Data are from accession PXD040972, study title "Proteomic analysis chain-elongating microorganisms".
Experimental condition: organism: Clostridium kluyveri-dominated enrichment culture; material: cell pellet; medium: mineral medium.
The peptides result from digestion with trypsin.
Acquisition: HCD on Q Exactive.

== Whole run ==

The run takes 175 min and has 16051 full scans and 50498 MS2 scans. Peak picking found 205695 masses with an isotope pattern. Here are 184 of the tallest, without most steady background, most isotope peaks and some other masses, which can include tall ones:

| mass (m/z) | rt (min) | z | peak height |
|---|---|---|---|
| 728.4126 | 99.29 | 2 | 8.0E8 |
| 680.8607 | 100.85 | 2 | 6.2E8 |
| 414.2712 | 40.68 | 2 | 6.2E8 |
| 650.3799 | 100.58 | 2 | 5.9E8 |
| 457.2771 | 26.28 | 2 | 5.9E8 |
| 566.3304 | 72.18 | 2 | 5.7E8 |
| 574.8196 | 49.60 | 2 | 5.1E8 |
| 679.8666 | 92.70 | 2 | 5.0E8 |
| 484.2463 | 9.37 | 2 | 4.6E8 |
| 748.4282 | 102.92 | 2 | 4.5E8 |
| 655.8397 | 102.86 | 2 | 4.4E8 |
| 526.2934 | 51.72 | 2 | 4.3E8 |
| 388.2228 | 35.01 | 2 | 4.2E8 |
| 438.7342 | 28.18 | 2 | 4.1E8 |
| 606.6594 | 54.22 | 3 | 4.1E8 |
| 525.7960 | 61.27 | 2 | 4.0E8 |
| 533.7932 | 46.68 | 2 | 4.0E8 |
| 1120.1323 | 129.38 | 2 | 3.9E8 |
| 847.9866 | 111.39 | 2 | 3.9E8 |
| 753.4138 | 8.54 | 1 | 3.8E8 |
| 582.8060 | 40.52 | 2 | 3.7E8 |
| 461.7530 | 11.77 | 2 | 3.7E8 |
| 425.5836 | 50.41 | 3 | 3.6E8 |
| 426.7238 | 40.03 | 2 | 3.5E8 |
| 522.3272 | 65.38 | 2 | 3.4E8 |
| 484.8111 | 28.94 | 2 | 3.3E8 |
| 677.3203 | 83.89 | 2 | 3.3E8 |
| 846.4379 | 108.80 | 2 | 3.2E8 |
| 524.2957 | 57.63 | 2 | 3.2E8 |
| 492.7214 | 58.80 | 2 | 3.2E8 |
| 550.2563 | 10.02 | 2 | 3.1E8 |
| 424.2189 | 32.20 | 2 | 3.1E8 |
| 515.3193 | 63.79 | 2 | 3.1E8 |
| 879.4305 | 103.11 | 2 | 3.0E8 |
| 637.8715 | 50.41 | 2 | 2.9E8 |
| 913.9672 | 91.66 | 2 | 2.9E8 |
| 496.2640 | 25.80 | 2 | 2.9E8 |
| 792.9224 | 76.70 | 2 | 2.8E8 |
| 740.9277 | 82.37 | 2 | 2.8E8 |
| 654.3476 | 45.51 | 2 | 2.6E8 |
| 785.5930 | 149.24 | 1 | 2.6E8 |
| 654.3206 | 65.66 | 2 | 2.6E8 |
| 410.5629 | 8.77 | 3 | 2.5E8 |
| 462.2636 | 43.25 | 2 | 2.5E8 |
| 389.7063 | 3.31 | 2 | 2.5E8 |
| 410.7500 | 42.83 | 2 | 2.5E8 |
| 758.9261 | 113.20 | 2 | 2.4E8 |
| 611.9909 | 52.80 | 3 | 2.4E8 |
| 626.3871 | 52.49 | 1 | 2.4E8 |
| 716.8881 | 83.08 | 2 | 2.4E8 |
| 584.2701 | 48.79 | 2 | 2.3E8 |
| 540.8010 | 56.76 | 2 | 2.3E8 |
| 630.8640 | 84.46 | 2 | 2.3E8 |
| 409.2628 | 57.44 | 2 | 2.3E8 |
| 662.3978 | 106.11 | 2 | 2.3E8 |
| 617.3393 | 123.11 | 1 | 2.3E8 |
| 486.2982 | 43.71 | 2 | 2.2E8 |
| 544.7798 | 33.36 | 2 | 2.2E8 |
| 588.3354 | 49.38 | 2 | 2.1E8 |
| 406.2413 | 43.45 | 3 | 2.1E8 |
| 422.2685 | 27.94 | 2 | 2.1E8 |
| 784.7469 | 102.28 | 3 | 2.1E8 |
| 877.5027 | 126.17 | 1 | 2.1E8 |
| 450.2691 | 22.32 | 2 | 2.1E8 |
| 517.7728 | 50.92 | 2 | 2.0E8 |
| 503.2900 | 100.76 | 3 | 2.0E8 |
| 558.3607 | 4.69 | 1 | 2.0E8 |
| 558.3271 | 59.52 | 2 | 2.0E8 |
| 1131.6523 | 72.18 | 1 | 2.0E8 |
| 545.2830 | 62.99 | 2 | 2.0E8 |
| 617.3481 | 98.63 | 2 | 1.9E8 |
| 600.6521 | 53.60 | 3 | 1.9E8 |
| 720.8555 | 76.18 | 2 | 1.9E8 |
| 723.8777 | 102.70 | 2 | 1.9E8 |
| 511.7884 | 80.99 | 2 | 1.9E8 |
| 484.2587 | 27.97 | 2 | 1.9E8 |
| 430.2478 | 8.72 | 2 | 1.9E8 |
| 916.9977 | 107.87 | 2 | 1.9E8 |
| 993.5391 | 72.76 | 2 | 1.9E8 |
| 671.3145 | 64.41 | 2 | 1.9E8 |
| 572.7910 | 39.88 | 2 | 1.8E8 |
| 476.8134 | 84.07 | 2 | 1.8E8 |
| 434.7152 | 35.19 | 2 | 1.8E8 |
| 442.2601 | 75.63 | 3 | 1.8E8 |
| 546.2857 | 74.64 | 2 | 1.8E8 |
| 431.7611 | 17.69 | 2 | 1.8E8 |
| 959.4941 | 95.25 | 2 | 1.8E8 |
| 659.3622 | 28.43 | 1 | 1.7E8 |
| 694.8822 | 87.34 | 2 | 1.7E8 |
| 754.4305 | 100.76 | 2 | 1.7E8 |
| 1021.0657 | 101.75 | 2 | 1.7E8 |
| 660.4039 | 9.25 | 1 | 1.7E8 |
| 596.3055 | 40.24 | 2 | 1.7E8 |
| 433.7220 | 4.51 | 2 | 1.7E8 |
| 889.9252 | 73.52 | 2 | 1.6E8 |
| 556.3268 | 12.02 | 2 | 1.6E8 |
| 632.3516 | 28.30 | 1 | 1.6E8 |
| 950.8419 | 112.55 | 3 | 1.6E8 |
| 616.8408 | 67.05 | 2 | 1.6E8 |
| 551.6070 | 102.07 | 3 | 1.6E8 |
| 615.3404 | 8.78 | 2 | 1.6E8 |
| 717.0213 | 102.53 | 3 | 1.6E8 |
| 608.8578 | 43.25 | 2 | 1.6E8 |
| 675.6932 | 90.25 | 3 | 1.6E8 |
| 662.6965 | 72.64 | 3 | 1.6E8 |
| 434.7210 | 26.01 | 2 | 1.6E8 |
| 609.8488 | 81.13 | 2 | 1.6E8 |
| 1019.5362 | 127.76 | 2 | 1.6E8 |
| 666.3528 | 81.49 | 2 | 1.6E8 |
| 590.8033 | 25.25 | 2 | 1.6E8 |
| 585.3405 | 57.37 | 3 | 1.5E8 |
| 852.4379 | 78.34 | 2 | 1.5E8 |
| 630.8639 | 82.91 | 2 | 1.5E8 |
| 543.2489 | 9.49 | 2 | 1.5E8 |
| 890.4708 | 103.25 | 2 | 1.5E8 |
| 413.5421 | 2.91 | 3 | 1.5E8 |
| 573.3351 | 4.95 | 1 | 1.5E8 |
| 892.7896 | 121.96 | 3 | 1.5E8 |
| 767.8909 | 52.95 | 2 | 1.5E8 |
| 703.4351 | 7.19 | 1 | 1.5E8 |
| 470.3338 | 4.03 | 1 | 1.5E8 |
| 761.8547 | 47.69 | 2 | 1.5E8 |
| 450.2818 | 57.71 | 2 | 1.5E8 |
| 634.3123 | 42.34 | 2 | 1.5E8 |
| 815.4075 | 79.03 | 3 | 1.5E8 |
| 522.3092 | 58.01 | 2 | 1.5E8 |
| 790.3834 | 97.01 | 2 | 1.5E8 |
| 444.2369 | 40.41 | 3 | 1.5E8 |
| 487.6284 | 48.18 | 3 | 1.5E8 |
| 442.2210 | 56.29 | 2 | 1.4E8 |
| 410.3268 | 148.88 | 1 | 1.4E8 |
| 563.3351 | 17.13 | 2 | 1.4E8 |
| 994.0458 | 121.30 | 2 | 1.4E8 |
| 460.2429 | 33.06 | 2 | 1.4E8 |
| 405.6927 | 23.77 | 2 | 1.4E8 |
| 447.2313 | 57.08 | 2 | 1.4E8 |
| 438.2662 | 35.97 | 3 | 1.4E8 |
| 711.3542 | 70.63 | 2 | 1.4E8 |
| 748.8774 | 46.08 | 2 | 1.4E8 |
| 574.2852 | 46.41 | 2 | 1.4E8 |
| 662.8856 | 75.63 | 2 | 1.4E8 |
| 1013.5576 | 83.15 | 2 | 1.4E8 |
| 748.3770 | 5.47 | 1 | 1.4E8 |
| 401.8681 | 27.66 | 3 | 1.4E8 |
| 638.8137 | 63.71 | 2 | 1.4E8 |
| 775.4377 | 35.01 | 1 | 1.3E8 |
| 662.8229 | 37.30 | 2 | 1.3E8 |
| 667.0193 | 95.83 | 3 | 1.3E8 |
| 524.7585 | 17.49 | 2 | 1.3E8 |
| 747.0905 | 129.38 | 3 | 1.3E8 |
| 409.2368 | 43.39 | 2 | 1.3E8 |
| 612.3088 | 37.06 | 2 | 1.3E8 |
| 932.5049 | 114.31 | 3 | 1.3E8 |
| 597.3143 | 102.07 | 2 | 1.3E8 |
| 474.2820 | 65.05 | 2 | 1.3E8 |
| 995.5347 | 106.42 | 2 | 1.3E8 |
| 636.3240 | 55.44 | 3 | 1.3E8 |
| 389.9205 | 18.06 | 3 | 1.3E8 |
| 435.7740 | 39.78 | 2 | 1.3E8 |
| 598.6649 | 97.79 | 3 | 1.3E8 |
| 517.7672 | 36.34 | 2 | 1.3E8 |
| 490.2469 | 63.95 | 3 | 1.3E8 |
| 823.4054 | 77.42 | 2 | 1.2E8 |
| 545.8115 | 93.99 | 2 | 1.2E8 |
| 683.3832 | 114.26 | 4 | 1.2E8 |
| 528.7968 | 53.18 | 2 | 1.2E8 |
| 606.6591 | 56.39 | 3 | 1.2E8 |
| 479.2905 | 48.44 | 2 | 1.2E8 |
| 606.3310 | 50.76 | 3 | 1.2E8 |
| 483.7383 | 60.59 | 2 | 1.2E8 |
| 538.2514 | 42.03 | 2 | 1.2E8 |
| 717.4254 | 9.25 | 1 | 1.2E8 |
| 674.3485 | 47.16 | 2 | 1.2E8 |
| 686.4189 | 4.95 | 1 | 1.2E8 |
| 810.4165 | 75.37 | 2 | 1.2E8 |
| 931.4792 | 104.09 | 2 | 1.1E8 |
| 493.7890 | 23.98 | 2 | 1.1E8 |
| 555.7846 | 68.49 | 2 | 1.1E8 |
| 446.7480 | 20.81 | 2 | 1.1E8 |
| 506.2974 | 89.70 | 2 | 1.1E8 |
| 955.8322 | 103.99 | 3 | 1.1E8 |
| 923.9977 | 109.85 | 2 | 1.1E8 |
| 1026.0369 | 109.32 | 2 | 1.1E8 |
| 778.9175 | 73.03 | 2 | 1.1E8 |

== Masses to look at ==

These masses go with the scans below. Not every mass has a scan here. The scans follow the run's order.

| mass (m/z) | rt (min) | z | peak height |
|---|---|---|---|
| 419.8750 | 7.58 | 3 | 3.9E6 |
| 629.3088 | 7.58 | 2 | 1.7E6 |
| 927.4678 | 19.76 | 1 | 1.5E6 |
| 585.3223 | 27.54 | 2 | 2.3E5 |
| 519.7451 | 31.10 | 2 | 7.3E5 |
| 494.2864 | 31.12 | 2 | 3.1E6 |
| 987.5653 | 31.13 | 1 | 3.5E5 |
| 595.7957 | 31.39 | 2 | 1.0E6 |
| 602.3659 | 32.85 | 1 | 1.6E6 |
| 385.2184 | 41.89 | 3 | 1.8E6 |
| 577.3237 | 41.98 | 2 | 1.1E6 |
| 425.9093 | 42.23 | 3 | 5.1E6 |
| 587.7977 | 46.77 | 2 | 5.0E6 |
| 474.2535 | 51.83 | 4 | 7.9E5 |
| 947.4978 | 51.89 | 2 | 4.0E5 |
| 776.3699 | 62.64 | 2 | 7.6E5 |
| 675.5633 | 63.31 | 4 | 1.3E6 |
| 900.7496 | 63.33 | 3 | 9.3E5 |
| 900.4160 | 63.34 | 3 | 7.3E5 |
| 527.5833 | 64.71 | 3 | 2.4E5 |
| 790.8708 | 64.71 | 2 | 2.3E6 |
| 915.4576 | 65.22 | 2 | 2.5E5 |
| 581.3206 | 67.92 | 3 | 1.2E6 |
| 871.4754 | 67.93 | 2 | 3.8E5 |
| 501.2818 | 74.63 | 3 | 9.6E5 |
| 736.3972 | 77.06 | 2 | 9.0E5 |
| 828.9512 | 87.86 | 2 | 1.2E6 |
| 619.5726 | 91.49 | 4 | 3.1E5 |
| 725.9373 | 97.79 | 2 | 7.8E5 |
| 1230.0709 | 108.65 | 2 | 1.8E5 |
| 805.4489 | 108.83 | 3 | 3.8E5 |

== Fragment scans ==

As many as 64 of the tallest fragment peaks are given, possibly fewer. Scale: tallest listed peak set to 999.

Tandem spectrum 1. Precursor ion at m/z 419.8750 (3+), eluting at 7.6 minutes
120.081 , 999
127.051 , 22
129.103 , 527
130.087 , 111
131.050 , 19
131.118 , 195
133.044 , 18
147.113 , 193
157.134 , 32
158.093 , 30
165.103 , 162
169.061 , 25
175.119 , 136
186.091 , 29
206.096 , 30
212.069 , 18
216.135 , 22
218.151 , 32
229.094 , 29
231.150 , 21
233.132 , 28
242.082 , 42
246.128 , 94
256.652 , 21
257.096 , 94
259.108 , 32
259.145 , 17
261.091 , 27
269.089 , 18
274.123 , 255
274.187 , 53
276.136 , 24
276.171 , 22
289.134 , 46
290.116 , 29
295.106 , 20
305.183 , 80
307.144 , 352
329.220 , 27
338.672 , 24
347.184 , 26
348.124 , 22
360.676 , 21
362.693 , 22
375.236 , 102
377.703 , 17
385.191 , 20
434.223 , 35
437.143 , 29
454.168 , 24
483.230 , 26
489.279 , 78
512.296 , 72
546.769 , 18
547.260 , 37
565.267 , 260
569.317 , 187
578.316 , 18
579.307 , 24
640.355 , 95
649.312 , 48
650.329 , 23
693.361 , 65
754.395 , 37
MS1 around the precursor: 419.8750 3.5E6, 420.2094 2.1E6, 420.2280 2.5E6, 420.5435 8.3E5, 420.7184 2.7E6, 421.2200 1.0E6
Best match: FQGGNNAGHTVR
How sure: 99%
Peaks accounted for:
  120.081 immonium F
  158.093 y1-NH3
  175.119 y1
  229.094 internal GGN
  256.652 y4++
  259.108 b2-NH3
  274.187 y2
  276.136 b2
  375.236 y3
  377.703 y7++
  483.230 y10-NH3++
  512.296 y4
  546.769 y11-H2O++
  547.260 y11-NH3++
  569.317 y5
  640.355 y6
  754.395 y7

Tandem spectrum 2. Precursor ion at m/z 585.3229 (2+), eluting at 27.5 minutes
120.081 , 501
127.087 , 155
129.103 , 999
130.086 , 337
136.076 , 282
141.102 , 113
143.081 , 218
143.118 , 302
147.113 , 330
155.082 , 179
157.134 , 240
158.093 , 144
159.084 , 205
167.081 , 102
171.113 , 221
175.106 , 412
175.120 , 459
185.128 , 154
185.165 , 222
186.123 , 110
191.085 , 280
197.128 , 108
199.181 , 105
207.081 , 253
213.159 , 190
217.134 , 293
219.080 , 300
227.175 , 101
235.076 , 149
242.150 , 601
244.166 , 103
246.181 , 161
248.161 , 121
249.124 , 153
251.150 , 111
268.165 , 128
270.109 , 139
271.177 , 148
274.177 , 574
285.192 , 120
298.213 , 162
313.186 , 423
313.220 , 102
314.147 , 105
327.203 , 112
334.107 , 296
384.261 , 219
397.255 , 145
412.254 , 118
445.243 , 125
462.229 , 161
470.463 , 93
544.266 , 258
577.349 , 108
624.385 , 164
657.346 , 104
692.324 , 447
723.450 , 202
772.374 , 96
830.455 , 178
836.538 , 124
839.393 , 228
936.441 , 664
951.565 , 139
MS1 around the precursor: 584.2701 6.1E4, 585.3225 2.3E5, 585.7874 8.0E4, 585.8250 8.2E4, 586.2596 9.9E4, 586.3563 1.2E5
Best match: M(ox)ADIVVQHIK
How sure: 99%
Peaks accounted for:
  129.103 y1-H2O
  130.086 y1-NH3
  147.113 y1
  155.082 b2-CH4SO
  191.085 a2
  219.080 b2
  270.109 b3-CH4SO
  334.107 b3
  397.255 y3
  624.385 y5
  723.450 y6
  836.538 y7
  951.565 y8

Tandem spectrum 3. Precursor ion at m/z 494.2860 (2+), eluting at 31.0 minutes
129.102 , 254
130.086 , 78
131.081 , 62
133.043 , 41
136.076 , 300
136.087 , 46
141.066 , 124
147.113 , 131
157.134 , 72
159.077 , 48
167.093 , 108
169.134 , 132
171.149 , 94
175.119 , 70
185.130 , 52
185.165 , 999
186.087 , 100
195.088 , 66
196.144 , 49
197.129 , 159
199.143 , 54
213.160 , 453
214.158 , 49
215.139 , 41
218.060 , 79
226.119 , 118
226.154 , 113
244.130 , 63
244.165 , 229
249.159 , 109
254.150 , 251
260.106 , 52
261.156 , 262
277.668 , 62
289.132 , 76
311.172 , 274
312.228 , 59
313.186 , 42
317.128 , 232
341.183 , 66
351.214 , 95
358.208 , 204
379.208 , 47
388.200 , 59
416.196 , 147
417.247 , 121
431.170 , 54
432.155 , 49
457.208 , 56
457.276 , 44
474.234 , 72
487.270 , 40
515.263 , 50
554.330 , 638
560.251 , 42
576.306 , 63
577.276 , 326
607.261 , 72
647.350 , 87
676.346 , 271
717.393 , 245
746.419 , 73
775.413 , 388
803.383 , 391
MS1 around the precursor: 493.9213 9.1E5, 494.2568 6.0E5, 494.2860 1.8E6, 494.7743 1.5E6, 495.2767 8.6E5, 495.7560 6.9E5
Best match: VIVVC(cam)GVNK
How sure: 99%
Peaks accounted for:
  129.102 y1-H2O
  130.086 y1-NH3
  133.043 immonium C(cam)
  147.113 y1
  185.165 a2
  213.160 b2
  244.130 y2-NH3
  261.156 y2
  312.228 b3
  317.128 internal VC(cam)G
  416.196 internal VVC(cam)G
  417.247 y4
  431.170 internal C(cam)GVN
  560.251 y5-NH3
  577.276 y5
  676.346 y6
  775.413 y7

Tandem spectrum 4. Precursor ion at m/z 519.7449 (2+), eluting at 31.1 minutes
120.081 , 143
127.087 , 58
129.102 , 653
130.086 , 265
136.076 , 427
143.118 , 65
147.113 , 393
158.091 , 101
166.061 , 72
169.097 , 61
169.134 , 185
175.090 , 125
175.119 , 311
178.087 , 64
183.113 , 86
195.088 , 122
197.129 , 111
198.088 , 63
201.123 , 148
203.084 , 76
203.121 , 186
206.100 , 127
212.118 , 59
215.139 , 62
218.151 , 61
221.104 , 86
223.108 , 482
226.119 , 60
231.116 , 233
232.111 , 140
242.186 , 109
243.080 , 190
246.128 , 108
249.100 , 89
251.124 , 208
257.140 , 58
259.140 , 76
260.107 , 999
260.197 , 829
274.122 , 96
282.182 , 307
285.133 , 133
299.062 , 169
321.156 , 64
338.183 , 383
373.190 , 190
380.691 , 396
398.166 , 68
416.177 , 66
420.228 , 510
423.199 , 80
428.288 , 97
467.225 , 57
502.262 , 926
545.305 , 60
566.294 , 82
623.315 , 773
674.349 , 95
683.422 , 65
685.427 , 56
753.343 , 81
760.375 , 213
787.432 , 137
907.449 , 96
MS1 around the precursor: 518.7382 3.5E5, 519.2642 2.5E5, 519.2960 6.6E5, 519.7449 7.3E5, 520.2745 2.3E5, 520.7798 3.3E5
Best match: MFHGVEYR
How sure: 99%
Peaks accounted for:
  120.081 immonium F
  136.076 immonium Y
  158.091 y1-NH3
  175.119 y1
  251.124 a2
  321.156 y2-NH3
  338.183 y2
  380.691 y6++
  398.166 b3-H2O
  416.177 b3
  423.199 internal HGVE
  467.225 y3
  566.294 y4
  623.315 y5
  760.375 y6
  907.449 y7

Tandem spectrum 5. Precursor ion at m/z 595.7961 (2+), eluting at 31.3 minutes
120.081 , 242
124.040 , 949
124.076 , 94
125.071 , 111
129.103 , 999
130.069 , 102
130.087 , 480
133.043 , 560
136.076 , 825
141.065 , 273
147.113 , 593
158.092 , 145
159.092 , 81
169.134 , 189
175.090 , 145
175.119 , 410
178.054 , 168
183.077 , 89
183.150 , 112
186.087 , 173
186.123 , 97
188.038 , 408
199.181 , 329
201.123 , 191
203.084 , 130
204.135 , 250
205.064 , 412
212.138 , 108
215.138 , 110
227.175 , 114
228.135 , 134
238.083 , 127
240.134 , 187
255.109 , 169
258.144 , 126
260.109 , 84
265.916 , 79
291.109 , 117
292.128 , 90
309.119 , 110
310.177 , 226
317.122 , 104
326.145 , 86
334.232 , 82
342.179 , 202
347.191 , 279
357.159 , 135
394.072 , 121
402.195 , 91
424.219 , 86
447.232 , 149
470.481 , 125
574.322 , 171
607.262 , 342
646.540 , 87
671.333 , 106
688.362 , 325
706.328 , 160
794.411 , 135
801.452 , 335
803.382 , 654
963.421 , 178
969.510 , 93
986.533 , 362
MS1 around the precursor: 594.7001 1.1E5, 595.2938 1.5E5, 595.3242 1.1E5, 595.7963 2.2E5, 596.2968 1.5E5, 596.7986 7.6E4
Best match: GM(ox)NALNNLAEK
How sure: 99%
Peaks accounted for:
  129.103 y1-H2O
  130.087 y1-NH3
  141.065 b2-CH4SO
  147.113 y1
  205.064 b2
  255.109 b3-CH4SO
  258.144 y2-H2O
  291.109 a3
  326.145 b4-CH4SO
  342.179 internal LNN
  347.191 y3
  574.322 y5
  671.333 y6-NH3
  688.362 y6
  801.452 y7
  969.510 y9-NH3
  986.533 y9

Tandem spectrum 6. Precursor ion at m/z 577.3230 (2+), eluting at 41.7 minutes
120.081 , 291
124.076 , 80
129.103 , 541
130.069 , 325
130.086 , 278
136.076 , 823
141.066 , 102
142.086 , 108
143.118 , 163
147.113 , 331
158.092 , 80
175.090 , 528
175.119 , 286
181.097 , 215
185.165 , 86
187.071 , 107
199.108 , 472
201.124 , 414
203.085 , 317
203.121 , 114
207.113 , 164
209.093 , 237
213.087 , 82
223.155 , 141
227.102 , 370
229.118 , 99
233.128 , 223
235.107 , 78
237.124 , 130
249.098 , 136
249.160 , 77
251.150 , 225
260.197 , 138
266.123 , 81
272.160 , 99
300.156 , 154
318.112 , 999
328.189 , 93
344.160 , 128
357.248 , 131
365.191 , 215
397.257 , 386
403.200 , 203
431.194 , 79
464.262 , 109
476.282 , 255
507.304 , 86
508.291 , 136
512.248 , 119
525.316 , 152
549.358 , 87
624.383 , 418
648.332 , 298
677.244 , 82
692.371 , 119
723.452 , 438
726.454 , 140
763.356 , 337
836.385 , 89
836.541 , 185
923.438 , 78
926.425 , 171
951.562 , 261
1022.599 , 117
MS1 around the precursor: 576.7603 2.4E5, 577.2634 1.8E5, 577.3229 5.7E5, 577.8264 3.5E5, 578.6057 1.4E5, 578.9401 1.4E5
Compared with scan 2, the neutral mass is about 16.00 Da lighter. The peaks in common include scan 2's y1, y3, y5, y6, y7 and y8. Moved by the same mass: that scan's b2 to 203.085, b3 to 318.112.
Best match: MADIVVQHIK
How sure: 99%
Peaks accounted for:
  129.103 y1-H2O
  130.086 y1-NH3
  147.113 y1
  175.090 a2
  203.085 b2
  260.197 y2
  300.156 internal ADI
  318.112 b3
  328.189 internal DIV
  365.191 internal VQH
  397.257 y3
  403.200 a4
  431.194 b4
  464.262 internal VVQH
  476.282 y8++
  507.304 y4-H2O
  508.291 y4-NH3
  525.316 y4
  624.383 y5
  723.452 y6
  836.541 y7
  951.562 y8
  1022.599 y9

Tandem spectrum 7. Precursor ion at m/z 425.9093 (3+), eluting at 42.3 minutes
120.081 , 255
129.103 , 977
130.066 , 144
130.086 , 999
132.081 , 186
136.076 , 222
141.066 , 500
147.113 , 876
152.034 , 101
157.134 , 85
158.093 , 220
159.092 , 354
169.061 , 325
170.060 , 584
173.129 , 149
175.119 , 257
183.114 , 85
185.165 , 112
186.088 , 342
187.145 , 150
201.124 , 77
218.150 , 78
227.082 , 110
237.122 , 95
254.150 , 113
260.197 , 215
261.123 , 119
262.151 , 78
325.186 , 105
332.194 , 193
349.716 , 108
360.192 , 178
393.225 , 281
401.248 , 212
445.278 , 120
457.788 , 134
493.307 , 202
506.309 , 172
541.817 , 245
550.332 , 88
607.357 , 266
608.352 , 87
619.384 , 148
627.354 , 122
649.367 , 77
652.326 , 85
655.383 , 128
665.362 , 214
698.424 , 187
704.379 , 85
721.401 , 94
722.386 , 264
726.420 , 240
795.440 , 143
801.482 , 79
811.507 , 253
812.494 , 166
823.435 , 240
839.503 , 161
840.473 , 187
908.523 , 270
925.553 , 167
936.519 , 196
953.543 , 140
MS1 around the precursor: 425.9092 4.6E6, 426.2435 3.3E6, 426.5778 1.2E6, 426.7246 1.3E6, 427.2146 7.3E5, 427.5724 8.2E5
Best match: no reliable match

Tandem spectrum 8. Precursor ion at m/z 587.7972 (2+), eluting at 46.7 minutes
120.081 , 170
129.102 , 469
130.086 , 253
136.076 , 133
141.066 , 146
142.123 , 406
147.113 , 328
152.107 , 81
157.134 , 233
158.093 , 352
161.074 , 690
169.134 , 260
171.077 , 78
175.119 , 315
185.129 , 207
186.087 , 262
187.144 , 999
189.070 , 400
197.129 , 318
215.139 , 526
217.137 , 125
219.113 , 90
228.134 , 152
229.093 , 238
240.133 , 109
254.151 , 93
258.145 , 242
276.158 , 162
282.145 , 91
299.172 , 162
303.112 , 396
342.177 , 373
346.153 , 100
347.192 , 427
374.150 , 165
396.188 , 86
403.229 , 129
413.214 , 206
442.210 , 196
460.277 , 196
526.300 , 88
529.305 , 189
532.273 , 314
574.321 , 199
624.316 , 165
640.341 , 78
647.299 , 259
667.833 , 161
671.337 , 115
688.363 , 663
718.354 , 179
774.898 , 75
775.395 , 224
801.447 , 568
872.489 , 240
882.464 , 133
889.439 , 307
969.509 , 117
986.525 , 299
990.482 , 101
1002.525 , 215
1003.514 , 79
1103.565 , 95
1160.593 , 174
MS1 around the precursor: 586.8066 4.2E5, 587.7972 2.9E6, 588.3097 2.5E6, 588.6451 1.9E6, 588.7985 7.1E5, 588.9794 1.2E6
Compared with scan 5, the neutral mass is about 16.00 Da lighter. The peaks in common include that scan's y1, y3, y5, y6, y7 and y9. Shifted by that mass: that scan's b2 to 189.070.
Best match: GMNALNNLAEK
How sure: 99%
Peaks accounted for:
  129.102 y1-H2O
  130.086 y1-NH3
  147.113 y1
  161.074 a2
  189.070 b2
  258.145 y2-H2O
  276.158 y2
  299.172 internal NAL
  303.112 b3
  342.177 internal LNN
  346.153 a4
  347.192 y3
  374.150 b4
  413.214 internal NALN
  460.277 y4
  574.321 y5
  671.337 y6-NH3
  688.363 y6
  801.447 y7
  872.489 y8
  969.509 y9-NH3
  986.525 y9

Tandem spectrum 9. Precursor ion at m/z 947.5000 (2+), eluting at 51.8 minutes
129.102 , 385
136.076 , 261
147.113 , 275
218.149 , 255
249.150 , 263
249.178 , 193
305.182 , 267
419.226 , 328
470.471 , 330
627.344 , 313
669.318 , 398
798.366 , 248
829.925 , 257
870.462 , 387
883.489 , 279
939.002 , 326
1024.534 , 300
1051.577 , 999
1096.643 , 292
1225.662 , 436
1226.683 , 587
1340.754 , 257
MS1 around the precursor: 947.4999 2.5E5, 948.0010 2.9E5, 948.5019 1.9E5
Best match: IVREEKDLLESYNSAK
How sure: 99%
Peaks accounted for:
  129.102 y1-H2O
  136.076 immonium Y
  147.113 y1
  218.149 y2
  305.182 y3
  419.226 y4
  627.344 b5
  669.318 y6
  798.366 y7
  829.925 b14-H2O++
  870.462 b7
  939.002 parent-NH3++
  1024.534 y9
  1096.643 b9
  1225.662 b10

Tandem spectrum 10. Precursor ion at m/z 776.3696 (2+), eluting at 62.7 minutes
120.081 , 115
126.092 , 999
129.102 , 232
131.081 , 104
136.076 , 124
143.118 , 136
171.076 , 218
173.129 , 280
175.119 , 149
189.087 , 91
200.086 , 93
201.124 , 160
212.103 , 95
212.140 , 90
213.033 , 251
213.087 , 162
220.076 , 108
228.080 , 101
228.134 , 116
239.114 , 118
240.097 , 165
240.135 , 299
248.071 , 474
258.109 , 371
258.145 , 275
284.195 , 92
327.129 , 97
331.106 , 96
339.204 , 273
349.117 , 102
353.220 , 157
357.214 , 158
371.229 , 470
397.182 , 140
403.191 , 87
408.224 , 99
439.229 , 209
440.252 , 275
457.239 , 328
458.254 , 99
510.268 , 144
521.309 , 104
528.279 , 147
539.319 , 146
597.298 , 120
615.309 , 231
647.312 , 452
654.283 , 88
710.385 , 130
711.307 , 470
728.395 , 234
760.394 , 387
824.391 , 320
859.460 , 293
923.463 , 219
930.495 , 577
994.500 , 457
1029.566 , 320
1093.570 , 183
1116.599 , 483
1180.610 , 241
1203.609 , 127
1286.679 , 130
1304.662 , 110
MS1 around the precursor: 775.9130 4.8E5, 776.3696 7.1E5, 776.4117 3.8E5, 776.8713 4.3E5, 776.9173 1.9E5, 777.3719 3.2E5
Best match: SC(cam)TSSSTILSAHTSL
How sure: 99%
Peaks accounted for:
  201.124 y2-H2O
  220.076 a2
  248.071 b2
  331.106 b3-H2O
  349.117 b3
  397.182 internal SAHT
  439.229 y4-H2O
  457.239 y4
  510.268 y5-H2O
  528.279 y5
  597.298 y6-H2O
  615.309 y6
  710.385 y7-H2O
  728.395 y7
  1029.566 y10
  1116.599 y11
  1203.609 y12
  1286.679 y13-H2O
  1304.662 y13

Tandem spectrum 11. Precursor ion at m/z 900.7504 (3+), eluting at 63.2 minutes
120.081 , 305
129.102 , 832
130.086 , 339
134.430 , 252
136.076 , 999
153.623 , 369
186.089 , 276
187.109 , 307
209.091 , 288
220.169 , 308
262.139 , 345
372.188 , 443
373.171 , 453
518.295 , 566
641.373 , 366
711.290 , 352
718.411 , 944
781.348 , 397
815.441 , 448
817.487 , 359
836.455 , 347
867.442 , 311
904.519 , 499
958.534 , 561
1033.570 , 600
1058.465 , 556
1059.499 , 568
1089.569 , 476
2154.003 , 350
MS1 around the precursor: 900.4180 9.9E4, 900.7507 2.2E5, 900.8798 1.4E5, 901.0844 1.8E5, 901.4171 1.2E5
Best match: ISDEEHTFVYDNDTESVSIKQDK picked at isotope +1
How sure: 85%
Peaks accounted for:
  120.081 immonium F
  129.102 y1-H2O
  130.086 y1-NH3
  136.076 immonium Y
  187.109 internal SV
  262.139 y2
  372.188 y3-H2O
  373.171 y3-NH3
  518.295 y4
  711.290 b6
  718.411 y6
  817.487 y7
  904.519 y8
  1033.570 y9
  1058.465 b9

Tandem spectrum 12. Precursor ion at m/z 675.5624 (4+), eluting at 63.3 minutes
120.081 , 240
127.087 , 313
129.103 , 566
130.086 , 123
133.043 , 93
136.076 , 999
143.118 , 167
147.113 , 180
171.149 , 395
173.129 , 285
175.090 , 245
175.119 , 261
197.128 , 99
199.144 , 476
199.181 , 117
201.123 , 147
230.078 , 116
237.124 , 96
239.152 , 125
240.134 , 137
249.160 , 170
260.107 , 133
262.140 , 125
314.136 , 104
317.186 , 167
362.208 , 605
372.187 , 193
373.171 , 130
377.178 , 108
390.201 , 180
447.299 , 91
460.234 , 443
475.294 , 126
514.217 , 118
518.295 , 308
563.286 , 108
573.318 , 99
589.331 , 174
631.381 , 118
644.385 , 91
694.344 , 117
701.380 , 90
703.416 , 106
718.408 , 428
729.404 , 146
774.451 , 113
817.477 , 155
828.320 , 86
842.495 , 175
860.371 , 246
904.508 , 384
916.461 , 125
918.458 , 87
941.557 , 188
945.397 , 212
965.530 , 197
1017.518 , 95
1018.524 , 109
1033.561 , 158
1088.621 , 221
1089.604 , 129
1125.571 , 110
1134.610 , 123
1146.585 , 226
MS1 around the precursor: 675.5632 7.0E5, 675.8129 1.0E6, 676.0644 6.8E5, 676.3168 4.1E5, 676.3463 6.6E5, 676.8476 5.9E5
Best match: ISDEEHTFVYDNDTESVSIKQDK
How sure: 99%
Peaks accounted for:
  120.081 immonium F
  129.103 y1-H2O
  130.086 y1-NH3
  136.076 immonium Y
  147.113 y1
  173.129 a2
  201.123 b2
  262.140 y2
  372.187 y3-H2O
  373.171 y3-NH3
  390.201 y3
  518.295 y4
  631.381 y5
  701.380 y6-NH3
  718.408 y6
  817.477 y7
  904.508 y8
  1033.561 y9
  1134.610 y10

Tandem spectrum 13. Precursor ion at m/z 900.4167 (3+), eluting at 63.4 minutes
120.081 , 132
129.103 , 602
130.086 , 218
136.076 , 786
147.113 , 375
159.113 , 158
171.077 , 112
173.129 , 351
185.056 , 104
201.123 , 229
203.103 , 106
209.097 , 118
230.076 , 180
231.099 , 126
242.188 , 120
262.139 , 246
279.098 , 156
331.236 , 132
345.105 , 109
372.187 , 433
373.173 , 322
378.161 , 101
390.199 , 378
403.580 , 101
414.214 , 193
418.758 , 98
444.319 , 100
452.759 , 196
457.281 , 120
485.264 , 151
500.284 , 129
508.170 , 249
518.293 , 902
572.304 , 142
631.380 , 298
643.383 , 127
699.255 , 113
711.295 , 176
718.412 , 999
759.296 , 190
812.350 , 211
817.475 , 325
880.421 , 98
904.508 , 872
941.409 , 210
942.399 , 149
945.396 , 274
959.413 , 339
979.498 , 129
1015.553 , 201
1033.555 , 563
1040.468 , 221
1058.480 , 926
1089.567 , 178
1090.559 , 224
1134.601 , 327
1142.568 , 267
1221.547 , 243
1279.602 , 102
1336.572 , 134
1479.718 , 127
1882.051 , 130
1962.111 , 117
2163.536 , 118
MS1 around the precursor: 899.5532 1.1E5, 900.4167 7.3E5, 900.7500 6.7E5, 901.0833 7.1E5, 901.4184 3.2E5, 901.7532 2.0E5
Same neutral mass as scan 12, at another charge and at about the same time. Recurring here: scan 12's y3, y4, y5, y6, y7, y8, y9 and y10.
Best match: ISDEEHTFVYDNDTESVSIKQDK
How sure: 99%
Peaks accounted for:
  120.081 immonium F
  129.103 y1-H2O
  130.086 y1-NH3
  136.076 immonium Y
  147.113 y1
  173.129 a2
  201.123 b2
  203.103 internal TE-CO
  230.076 internal DN
  231.099 internal TE
  242.188 internal IK
  262.139 y2
  279.098 internal YD
  345.105 internal DND
  372.187 y3-H2O
  373.173 y3-NH3
  390.199 y3
  452.759 y8++
  457.281 internal SIKQ
  500.284 y4-H2O
  508.170 internal YDND
  518.293 y4
  631.380 y5
  711.295 b6
  718.412 y6
  812.350 b7
  817.475 y7
  904.508 y8
  941.409 b8-H2O
  959.413 b8
  1015.553 y9-H2O
  1033.555 y9
  1040.468 b9-H2O
  1058.480 b9
  1134.601 y10
  1221.547 b10
  1336.572 b11

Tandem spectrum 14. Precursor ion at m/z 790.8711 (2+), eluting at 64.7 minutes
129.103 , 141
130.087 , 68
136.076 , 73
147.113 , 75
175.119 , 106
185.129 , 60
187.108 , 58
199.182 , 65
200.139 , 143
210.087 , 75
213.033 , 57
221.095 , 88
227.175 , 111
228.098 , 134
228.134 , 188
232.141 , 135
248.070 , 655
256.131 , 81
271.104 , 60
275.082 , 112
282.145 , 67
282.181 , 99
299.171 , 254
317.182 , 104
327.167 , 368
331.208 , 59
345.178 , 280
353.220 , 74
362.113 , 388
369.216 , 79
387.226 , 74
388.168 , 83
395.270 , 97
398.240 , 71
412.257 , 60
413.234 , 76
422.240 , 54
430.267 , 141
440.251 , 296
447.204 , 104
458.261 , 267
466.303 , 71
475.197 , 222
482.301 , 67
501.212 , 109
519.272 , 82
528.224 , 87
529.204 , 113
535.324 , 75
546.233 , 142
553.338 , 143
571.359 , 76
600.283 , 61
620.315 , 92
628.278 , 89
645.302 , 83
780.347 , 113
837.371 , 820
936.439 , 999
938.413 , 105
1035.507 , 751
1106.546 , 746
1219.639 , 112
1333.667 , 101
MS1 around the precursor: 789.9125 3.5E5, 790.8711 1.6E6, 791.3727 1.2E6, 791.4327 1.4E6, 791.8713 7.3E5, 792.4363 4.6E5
Best match: SC(cam)NLAVVGC(cam)TGMVGR
How sure: 99%
Peaks accounted for:
  175.119 y1
  185.129 internal LA
  200.139 internal NL-CO
  228.134 internal NL
  232.141 y2
  248.070 b2
  275.082 internal C(cam)N
  299.171 internal NLA
  331.208 y3
  362.113 b3
  388.168 internal C(cam)NL
  398.240 internal NLAV
  447.204 a4
  475.197 b4
  519.272 y5
  528.224 b5-H2O
  529.204 b5-NH3
  546.233 b5
  620.315 y6
  628.278 b6-NH3
  645.302 b6
  780.347 y7
  837.371 y8
  936.439 y9
  1035.507 y10
  1106.546 y11
  1219.639 y12
  1333.667 y13

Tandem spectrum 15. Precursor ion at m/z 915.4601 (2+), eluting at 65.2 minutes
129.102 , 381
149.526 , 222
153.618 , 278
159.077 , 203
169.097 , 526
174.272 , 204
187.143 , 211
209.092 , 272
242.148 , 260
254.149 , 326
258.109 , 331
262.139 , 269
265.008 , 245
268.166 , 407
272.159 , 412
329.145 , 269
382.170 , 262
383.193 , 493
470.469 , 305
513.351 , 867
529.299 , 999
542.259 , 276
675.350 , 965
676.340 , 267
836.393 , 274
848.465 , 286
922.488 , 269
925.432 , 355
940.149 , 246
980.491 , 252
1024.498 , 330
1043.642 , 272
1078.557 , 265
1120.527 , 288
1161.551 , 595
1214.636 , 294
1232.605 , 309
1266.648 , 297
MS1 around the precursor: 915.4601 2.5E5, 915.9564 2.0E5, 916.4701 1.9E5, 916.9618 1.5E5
Best match: SALQYSTTEGYDPLRK picked at isotope +1
How sure: 90%
Peaks accounted for:
  129.102 y1-H2O
  159.077 b2
  254.149 b3-H2O
  272.159 b3
  383.193 b4-NH3
  513.351 y4
  848.465 y7
  1078.557 y9
  1266.648 y11

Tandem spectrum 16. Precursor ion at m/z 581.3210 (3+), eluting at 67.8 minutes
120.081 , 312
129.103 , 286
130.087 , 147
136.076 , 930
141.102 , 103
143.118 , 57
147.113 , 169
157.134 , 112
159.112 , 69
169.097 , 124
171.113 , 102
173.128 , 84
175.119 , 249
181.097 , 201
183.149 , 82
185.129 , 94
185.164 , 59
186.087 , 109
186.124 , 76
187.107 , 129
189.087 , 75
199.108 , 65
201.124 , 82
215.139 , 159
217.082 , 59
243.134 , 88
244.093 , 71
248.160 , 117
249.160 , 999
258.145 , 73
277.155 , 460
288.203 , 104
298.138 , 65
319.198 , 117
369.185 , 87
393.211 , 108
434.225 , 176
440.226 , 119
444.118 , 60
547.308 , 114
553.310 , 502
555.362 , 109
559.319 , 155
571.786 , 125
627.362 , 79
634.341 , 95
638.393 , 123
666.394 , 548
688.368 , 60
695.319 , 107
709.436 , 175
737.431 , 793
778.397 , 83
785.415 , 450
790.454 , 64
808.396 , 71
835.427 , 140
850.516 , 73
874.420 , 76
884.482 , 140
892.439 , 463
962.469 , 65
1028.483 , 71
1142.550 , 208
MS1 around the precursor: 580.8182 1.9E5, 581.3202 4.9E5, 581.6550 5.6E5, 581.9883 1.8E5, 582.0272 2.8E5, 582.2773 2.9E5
Best match: RPDALIALGGGSSIDATK
How sure: 99%
Peaks accounted for:
  129.103 y1-H2O
  130.087 y1-NH3
  147.113 y1
  248.160 y2
  277.155 b5++
  319.198 y3
  369.185 b3
  434.225 y4
  440.226 b4
  547.308 y5
  553.310 b5
  634.341 y6
  666.394 b6
  709.436 a7
  737.431 b7
  778.397 y8
  850.516 b8
  874.420 y10-H2O
  892.439 y10

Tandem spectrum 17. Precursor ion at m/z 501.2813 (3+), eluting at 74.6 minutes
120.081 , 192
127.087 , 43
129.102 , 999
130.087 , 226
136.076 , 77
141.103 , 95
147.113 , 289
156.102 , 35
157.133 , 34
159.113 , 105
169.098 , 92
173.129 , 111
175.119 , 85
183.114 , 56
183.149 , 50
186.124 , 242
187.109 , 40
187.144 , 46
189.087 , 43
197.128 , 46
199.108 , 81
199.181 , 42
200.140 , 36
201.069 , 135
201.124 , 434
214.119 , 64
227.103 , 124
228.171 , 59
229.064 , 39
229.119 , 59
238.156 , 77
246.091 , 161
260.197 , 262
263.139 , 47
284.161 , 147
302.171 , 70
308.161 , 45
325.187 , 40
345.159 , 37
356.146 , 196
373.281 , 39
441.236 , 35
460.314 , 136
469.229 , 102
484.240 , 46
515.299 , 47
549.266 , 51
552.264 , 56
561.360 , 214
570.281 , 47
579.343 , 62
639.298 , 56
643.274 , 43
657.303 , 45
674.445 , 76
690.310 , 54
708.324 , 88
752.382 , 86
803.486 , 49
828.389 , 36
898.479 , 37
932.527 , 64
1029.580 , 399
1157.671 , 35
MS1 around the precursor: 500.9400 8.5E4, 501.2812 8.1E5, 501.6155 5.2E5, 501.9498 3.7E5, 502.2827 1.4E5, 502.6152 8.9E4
Best match: MNVKPEEITSIIK
How sure: 99%
Peaks accounted for:
  129.102 y1-H2O
  130.087 y1-NH3
  147.113 y1
  187.144 y3++
  229.064 b2-NH3
  246.091 b2
  260.197 y2
  284.161 internal ITS-H2O
  302.171 internal ITS
  345.159 b3
  356.146 internal PEE
  373.281 y3
  460.314 y4
  469.229 internal PEEI
  484.240 internal KPEE
  515.299 y9++
  561.360 y5
  570.281 internal PEEIT
  579.343 y10++
  674.445 y6
  803.486 y7
  828.389 b7
  932.527 y8
  1029.580 y9
  1157.671 y10

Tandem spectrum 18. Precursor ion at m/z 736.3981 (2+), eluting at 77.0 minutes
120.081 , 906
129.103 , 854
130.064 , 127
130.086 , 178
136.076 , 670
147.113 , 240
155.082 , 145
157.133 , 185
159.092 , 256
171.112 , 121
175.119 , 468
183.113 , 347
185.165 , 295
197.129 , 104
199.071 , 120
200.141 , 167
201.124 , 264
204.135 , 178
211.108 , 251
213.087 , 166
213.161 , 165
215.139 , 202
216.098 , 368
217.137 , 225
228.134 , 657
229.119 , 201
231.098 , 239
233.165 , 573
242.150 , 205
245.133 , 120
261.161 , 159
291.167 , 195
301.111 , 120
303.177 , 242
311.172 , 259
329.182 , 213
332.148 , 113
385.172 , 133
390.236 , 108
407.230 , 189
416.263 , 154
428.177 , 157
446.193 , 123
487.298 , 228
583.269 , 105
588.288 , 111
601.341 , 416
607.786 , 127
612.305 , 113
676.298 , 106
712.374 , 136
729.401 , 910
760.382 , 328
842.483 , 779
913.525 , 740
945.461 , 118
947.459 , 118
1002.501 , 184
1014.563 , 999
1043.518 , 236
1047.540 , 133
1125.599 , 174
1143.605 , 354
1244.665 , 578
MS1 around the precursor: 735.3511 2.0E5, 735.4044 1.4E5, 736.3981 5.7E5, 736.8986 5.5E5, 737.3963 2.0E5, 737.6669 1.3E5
Best match: INTETAIQNALQR
How sure: 99%
Peaks accounted for:
  175.119 y1
  200.141 a2
  211.108 b2-NH3
  213.087 internal TE-H2O
  216.098 internal NT
  228.134 b2
  231.098 internal TE
  242.150 internal IQ
  303.177 y2
  311.172 b3-H2O
  329.182 b3
  332.148 internal TET
  416.263 y3
  487.298 y4
  601.341 y5
  612.305 b6-H2O
  712.374 y6-NH3
  729.401 y6
  842.483 y7
  913.525 y8
  1014.563 y9
  1125.599 y10-H2O
  1143.605 y10
  1244.665 y11

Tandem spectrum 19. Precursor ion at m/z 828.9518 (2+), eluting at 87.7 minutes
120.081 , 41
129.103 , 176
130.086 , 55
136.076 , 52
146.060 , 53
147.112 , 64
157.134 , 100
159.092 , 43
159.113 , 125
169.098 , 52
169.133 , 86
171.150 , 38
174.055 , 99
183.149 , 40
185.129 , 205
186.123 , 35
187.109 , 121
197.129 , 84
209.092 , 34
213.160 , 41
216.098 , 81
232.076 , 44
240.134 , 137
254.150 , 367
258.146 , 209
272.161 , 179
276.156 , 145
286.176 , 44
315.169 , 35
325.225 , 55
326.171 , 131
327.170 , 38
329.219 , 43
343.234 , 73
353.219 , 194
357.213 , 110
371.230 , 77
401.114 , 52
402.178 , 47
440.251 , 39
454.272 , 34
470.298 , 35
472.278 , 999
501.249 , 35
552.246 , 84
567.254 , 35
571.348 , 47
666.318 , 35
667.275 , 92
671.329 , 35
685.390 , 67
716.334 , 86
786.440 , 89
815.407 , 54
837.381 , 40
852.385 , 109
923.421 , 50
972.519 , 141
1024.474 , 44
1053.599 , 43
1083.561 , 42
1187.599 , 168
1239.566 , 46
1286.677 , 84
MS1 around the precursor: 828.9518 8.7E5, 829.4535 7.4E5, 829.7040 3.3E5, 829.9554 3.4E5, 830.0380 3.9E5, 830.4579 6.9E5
Best match: IASVVSQWTNVPVEK
How sure: 99%
Peaks accounted for:
  129.103 y1-H2O
  130.086 y1-NH3
  147.112 y1
  157.134 a2
  159.092 immonium W
  159.113 internal SV-CO
  169.098 internal SV-H2O
  169.133 internal VP-CO
  185.129 b2
  187.109 internal SV
  197.129 internal VP
  216.098 internal SQ
  254.150 b3-H2O
  258.146 y2-H2O
  272.161 b3
  276.156 y2
  286.176 internal SVV
  315.169 internal VSQ
  326.171 internal PVE
  343.234 a4
  353.219 b4-H2O
  357.213 y3-H2O
  371.230 b4
  402.178 internal SQW
  454.272 y4-H2O
  470.298 b5
  472.278 y4
  501.249 internal VSQW
  571.348 y5
  685.390 b7
  786.440 y7
  972.519 b9
  1187.599 y10
  1286.677 y11

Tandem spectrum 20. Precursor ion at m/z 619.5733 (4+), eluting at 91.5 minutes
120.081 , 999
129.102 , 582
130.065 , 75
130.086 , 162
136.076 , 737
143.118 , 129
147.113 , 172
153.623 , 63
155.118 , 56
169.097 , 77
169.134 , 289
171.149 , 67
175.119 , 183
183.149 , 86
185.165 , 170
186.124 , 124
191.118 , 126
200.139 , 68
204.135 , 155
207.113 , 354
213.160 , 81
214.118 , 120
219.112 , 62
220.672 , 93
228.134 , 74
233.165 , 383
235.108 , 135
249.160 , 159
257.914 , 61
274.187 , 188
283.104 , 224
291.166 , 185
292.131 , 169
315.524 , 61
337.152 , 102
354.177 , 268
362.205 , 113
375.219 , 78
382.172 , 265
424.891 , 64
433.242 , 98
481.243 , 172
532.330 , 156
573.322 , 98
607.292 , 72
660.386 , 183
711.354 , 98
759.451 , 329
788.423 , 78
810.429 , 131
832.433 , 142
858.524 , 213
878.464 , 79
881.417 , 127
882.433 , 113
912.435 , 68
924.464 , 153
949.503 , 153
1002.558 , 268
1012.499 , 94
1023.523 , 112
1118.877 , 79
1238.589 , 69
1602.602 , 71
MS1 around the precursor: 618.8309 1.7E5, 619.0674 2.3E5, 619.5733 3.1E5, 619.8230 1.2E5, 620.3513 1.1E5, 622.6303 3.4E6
Best match: FIGGHGAAVGGVIVDGGKFDWAASGK picked at isotope +2
How sure: 90%
Peaks accounted for:
  120.081 immonium F
  129.102 y1-H2O
  130.086 y1-NH3
  147.113 y1
  186.124 y2-H2O
  204.135 y2
  214.118 internal VGG
  228.134 internal IGG
  233.165 a2
  291.166 y3
  362.205 y4
  433.242 y5
  711.354 b8
  788.423 b18-NH3++
  810.429 b9
  832.433 y17++
  881.417 y8
  924.464 b11
  1012.499 b21-NH3++
  1023.523 b12
  1238.589 y12

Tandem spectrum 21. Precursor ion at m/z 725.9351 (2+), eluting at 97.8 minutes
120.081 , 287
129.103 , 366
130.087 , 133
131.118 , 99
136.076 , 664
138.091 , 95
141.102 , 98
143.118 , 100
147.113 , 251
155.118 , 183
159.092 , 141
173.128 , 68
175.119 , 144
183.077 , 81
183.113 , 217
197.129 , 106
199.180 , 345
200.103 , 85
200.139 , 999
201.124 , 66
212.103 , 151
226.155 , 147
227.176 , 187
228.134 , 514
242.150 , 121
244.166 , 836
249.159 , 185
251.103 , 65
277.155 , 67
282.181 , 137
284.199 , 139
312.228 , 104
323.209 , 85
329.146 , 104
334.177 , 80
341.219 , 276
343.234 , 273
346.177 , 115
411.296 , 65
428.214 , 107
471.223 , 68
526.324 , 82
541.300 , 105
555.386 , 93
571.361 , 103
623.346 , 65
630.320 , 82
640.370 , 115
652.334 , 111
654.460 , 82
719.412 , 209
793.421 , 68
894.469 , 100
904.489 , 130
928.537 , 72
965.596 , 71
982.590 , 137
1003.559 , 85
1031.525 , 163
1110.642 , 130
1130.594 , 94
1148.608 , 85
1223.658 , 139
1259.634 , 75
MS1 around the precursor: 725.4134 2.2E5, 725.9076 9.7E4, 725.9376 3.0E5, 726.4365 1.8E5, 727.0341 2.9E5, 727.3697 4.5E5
Best match: NLLQNDVVLVVPK
How sure: 99%
Peaks accounted for:
  129.103 y1-H2O
  130.087 y1-NH3
  147.113 y1
  200.139 a2
  226.155 y2-H2O
  228.134 b2
  244.166 y2
  312.228 internal VVL
  323.209 b3-H2O
  329.146 internal NDV
  341.219 b3
  343.234 y3
  411.296 internal VVLV
  428.214 internal NDVV
  471.223 internal LQND
  555.386 y5
  654.460 y6
  982.590 y9
  1110.642 y10
Looks chimeric with: ILGYVNAPSLFQK, 2+, precursor 725.41. Ions: b2 227.176, b3 284.199, y6 719.412, y8 904.489, y9 1003.559

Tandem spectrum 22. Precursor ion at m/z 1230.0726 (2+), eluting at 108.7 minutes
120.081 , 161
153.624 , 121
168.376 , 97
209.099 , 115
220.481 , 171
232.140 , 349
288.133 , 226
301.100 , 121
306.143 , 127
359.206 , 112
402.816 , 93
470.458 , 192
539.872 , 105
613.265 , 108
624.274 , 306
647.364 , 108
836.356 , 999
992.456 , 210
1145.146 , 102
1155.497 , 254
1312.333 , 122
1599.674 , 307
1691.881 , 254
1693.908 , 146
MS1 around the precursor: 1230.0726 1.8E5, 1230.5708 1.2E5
Best match: FGTVLENVVTDEYGVPDYNDGR
How sure: 90%
Peaks accounted for:
  120.081 immonium F
  232.140 y2
  288.133 b3-H2O
  306.143 b3
  624.274 y5
  836.356 y7
  992.456 y9
  1155.497 y10
  1599.674 y14

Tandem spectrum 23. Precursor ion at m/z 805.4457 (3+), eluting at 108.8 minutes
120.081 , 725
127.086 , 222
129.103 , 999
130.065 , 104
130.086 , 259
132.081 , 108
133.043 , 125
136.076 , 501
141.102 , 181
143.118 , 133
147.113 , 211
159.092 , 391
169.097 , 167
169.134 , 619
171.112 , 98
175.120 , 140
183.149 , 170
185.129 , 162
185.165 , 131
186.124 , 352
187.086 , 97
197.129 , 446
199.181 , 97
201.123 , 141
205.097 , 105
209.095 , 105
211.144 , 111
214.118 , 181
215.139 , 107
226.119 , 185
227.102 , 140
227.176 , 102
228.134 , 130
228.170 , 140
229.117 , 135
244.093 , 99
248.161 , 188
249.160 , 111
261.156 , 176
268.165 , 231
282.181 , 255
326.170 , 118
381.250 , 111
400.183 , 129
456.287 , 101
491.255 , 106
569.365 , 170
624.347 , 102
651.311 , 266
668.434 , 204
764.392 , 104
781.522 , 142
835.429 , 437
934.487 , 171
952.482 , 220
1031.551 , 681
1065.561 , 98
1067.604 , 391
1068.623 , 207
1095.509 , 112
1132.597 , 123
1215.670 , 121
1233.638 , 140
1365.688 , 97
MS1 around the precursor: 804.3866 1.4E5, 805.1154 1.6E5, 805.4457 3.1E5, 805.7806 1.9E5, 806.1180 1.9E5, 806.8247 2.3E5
Best match: VKLDLVLGNDITTPVAINEFNK picked at isotope +1
How sure: 95%
Peaks accounted for:
  120.081 immonium F
  129.103 y1-H2O
  130.086 y1-NH3
  147.113 y1
  211.144 b2-NH3
  228.170 b2
  261.156 y2
  268.165 internal PVA
  381.250 internal PVAI
  400.183 internal LGND
  569.365 b5
  651.311 y5
  668.434 b6
  764.392 y6
  781.522 b7
  835.429 y7
  1031.551 y9
  1067.604 b10
  1132.597 y10
  1233.638 y11

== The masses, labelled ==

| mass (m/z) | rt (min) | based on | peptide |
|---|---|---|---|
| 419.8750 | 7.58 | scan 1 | FQGGNNAGHTVR |
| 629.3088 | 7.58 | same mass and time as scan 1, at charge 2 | FQGGNNAGHTVR |
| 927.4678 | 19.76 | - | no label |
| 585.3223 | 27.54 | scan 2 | M(ox)ADIVVQHIK |
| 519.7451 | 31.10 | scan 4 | MFHGVEYR |
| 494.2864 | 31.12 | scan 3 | VIVVC(cam)GVNK |
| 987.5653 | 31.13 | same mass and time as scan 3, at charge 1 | VIVVC(cam)GVNK |
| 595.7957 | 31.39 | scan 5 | GM(ox)NALNNLAEK |
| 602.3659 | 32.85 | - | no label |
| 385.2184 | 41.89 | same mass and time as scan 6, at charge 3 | MADIVVQHIK |
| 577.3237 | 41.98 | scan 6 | MADIVVQHIK |
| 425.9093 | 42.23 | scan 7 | no label |
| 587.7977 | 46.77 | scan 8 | GMNALNNLAEK |
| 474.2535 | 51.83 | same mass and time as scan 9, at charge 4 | IVREEKDLLESYNSAK |
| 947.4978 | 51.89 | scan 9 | IVREEKDLLESYNSAK |
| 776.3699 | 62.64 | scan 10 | SC(cam)TSSSTILSAHTSL |
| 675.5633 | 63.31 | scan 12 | ISDEEHTFVYDNDTESVSIKQDK |
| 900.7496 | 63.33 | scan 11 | ISDEEHTFVYDNDTESVSIKQDK picked at isotope +1 |
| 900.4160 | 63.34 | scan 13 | ISDEEHTFVYDNDTESVSIKQDK |
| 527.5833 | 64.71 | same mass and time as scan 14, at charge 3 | SC(cam)NLAVVGC(cam)TGMVGR |
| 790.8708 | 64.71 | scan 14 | SC(cam)NLAVVGC(cam)TGMVGR |
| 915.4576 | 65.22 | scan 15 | SALQYSTTEGYDPLRK picked at isotope +1 |
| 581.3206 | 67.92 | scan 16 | RPDALIALGGGSSIDATK |
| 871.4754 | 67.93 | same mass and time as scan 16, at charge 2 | RPDALIALGGGSSIDATK |
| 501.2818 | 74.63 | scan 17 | MNVKPEEITSIIK |
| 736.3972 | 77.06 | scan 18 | INTETAIQNALQR |
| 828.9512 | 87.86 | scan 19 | IASVVSQWTNVPVEK |
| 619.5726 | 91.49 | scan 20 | FIGGHGAAVGGVIVDGGKFDWAASGK picked at isotope +2 |
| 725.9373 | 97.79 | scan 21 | NLLQNDVVLVVPK |
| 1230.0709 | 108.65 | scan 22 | FGTVLENVVTDEYGVPDYNDGR |
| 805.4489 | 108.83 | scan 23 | VKLDLVLGNDITTPVAINEFNK picked at isotope +1 |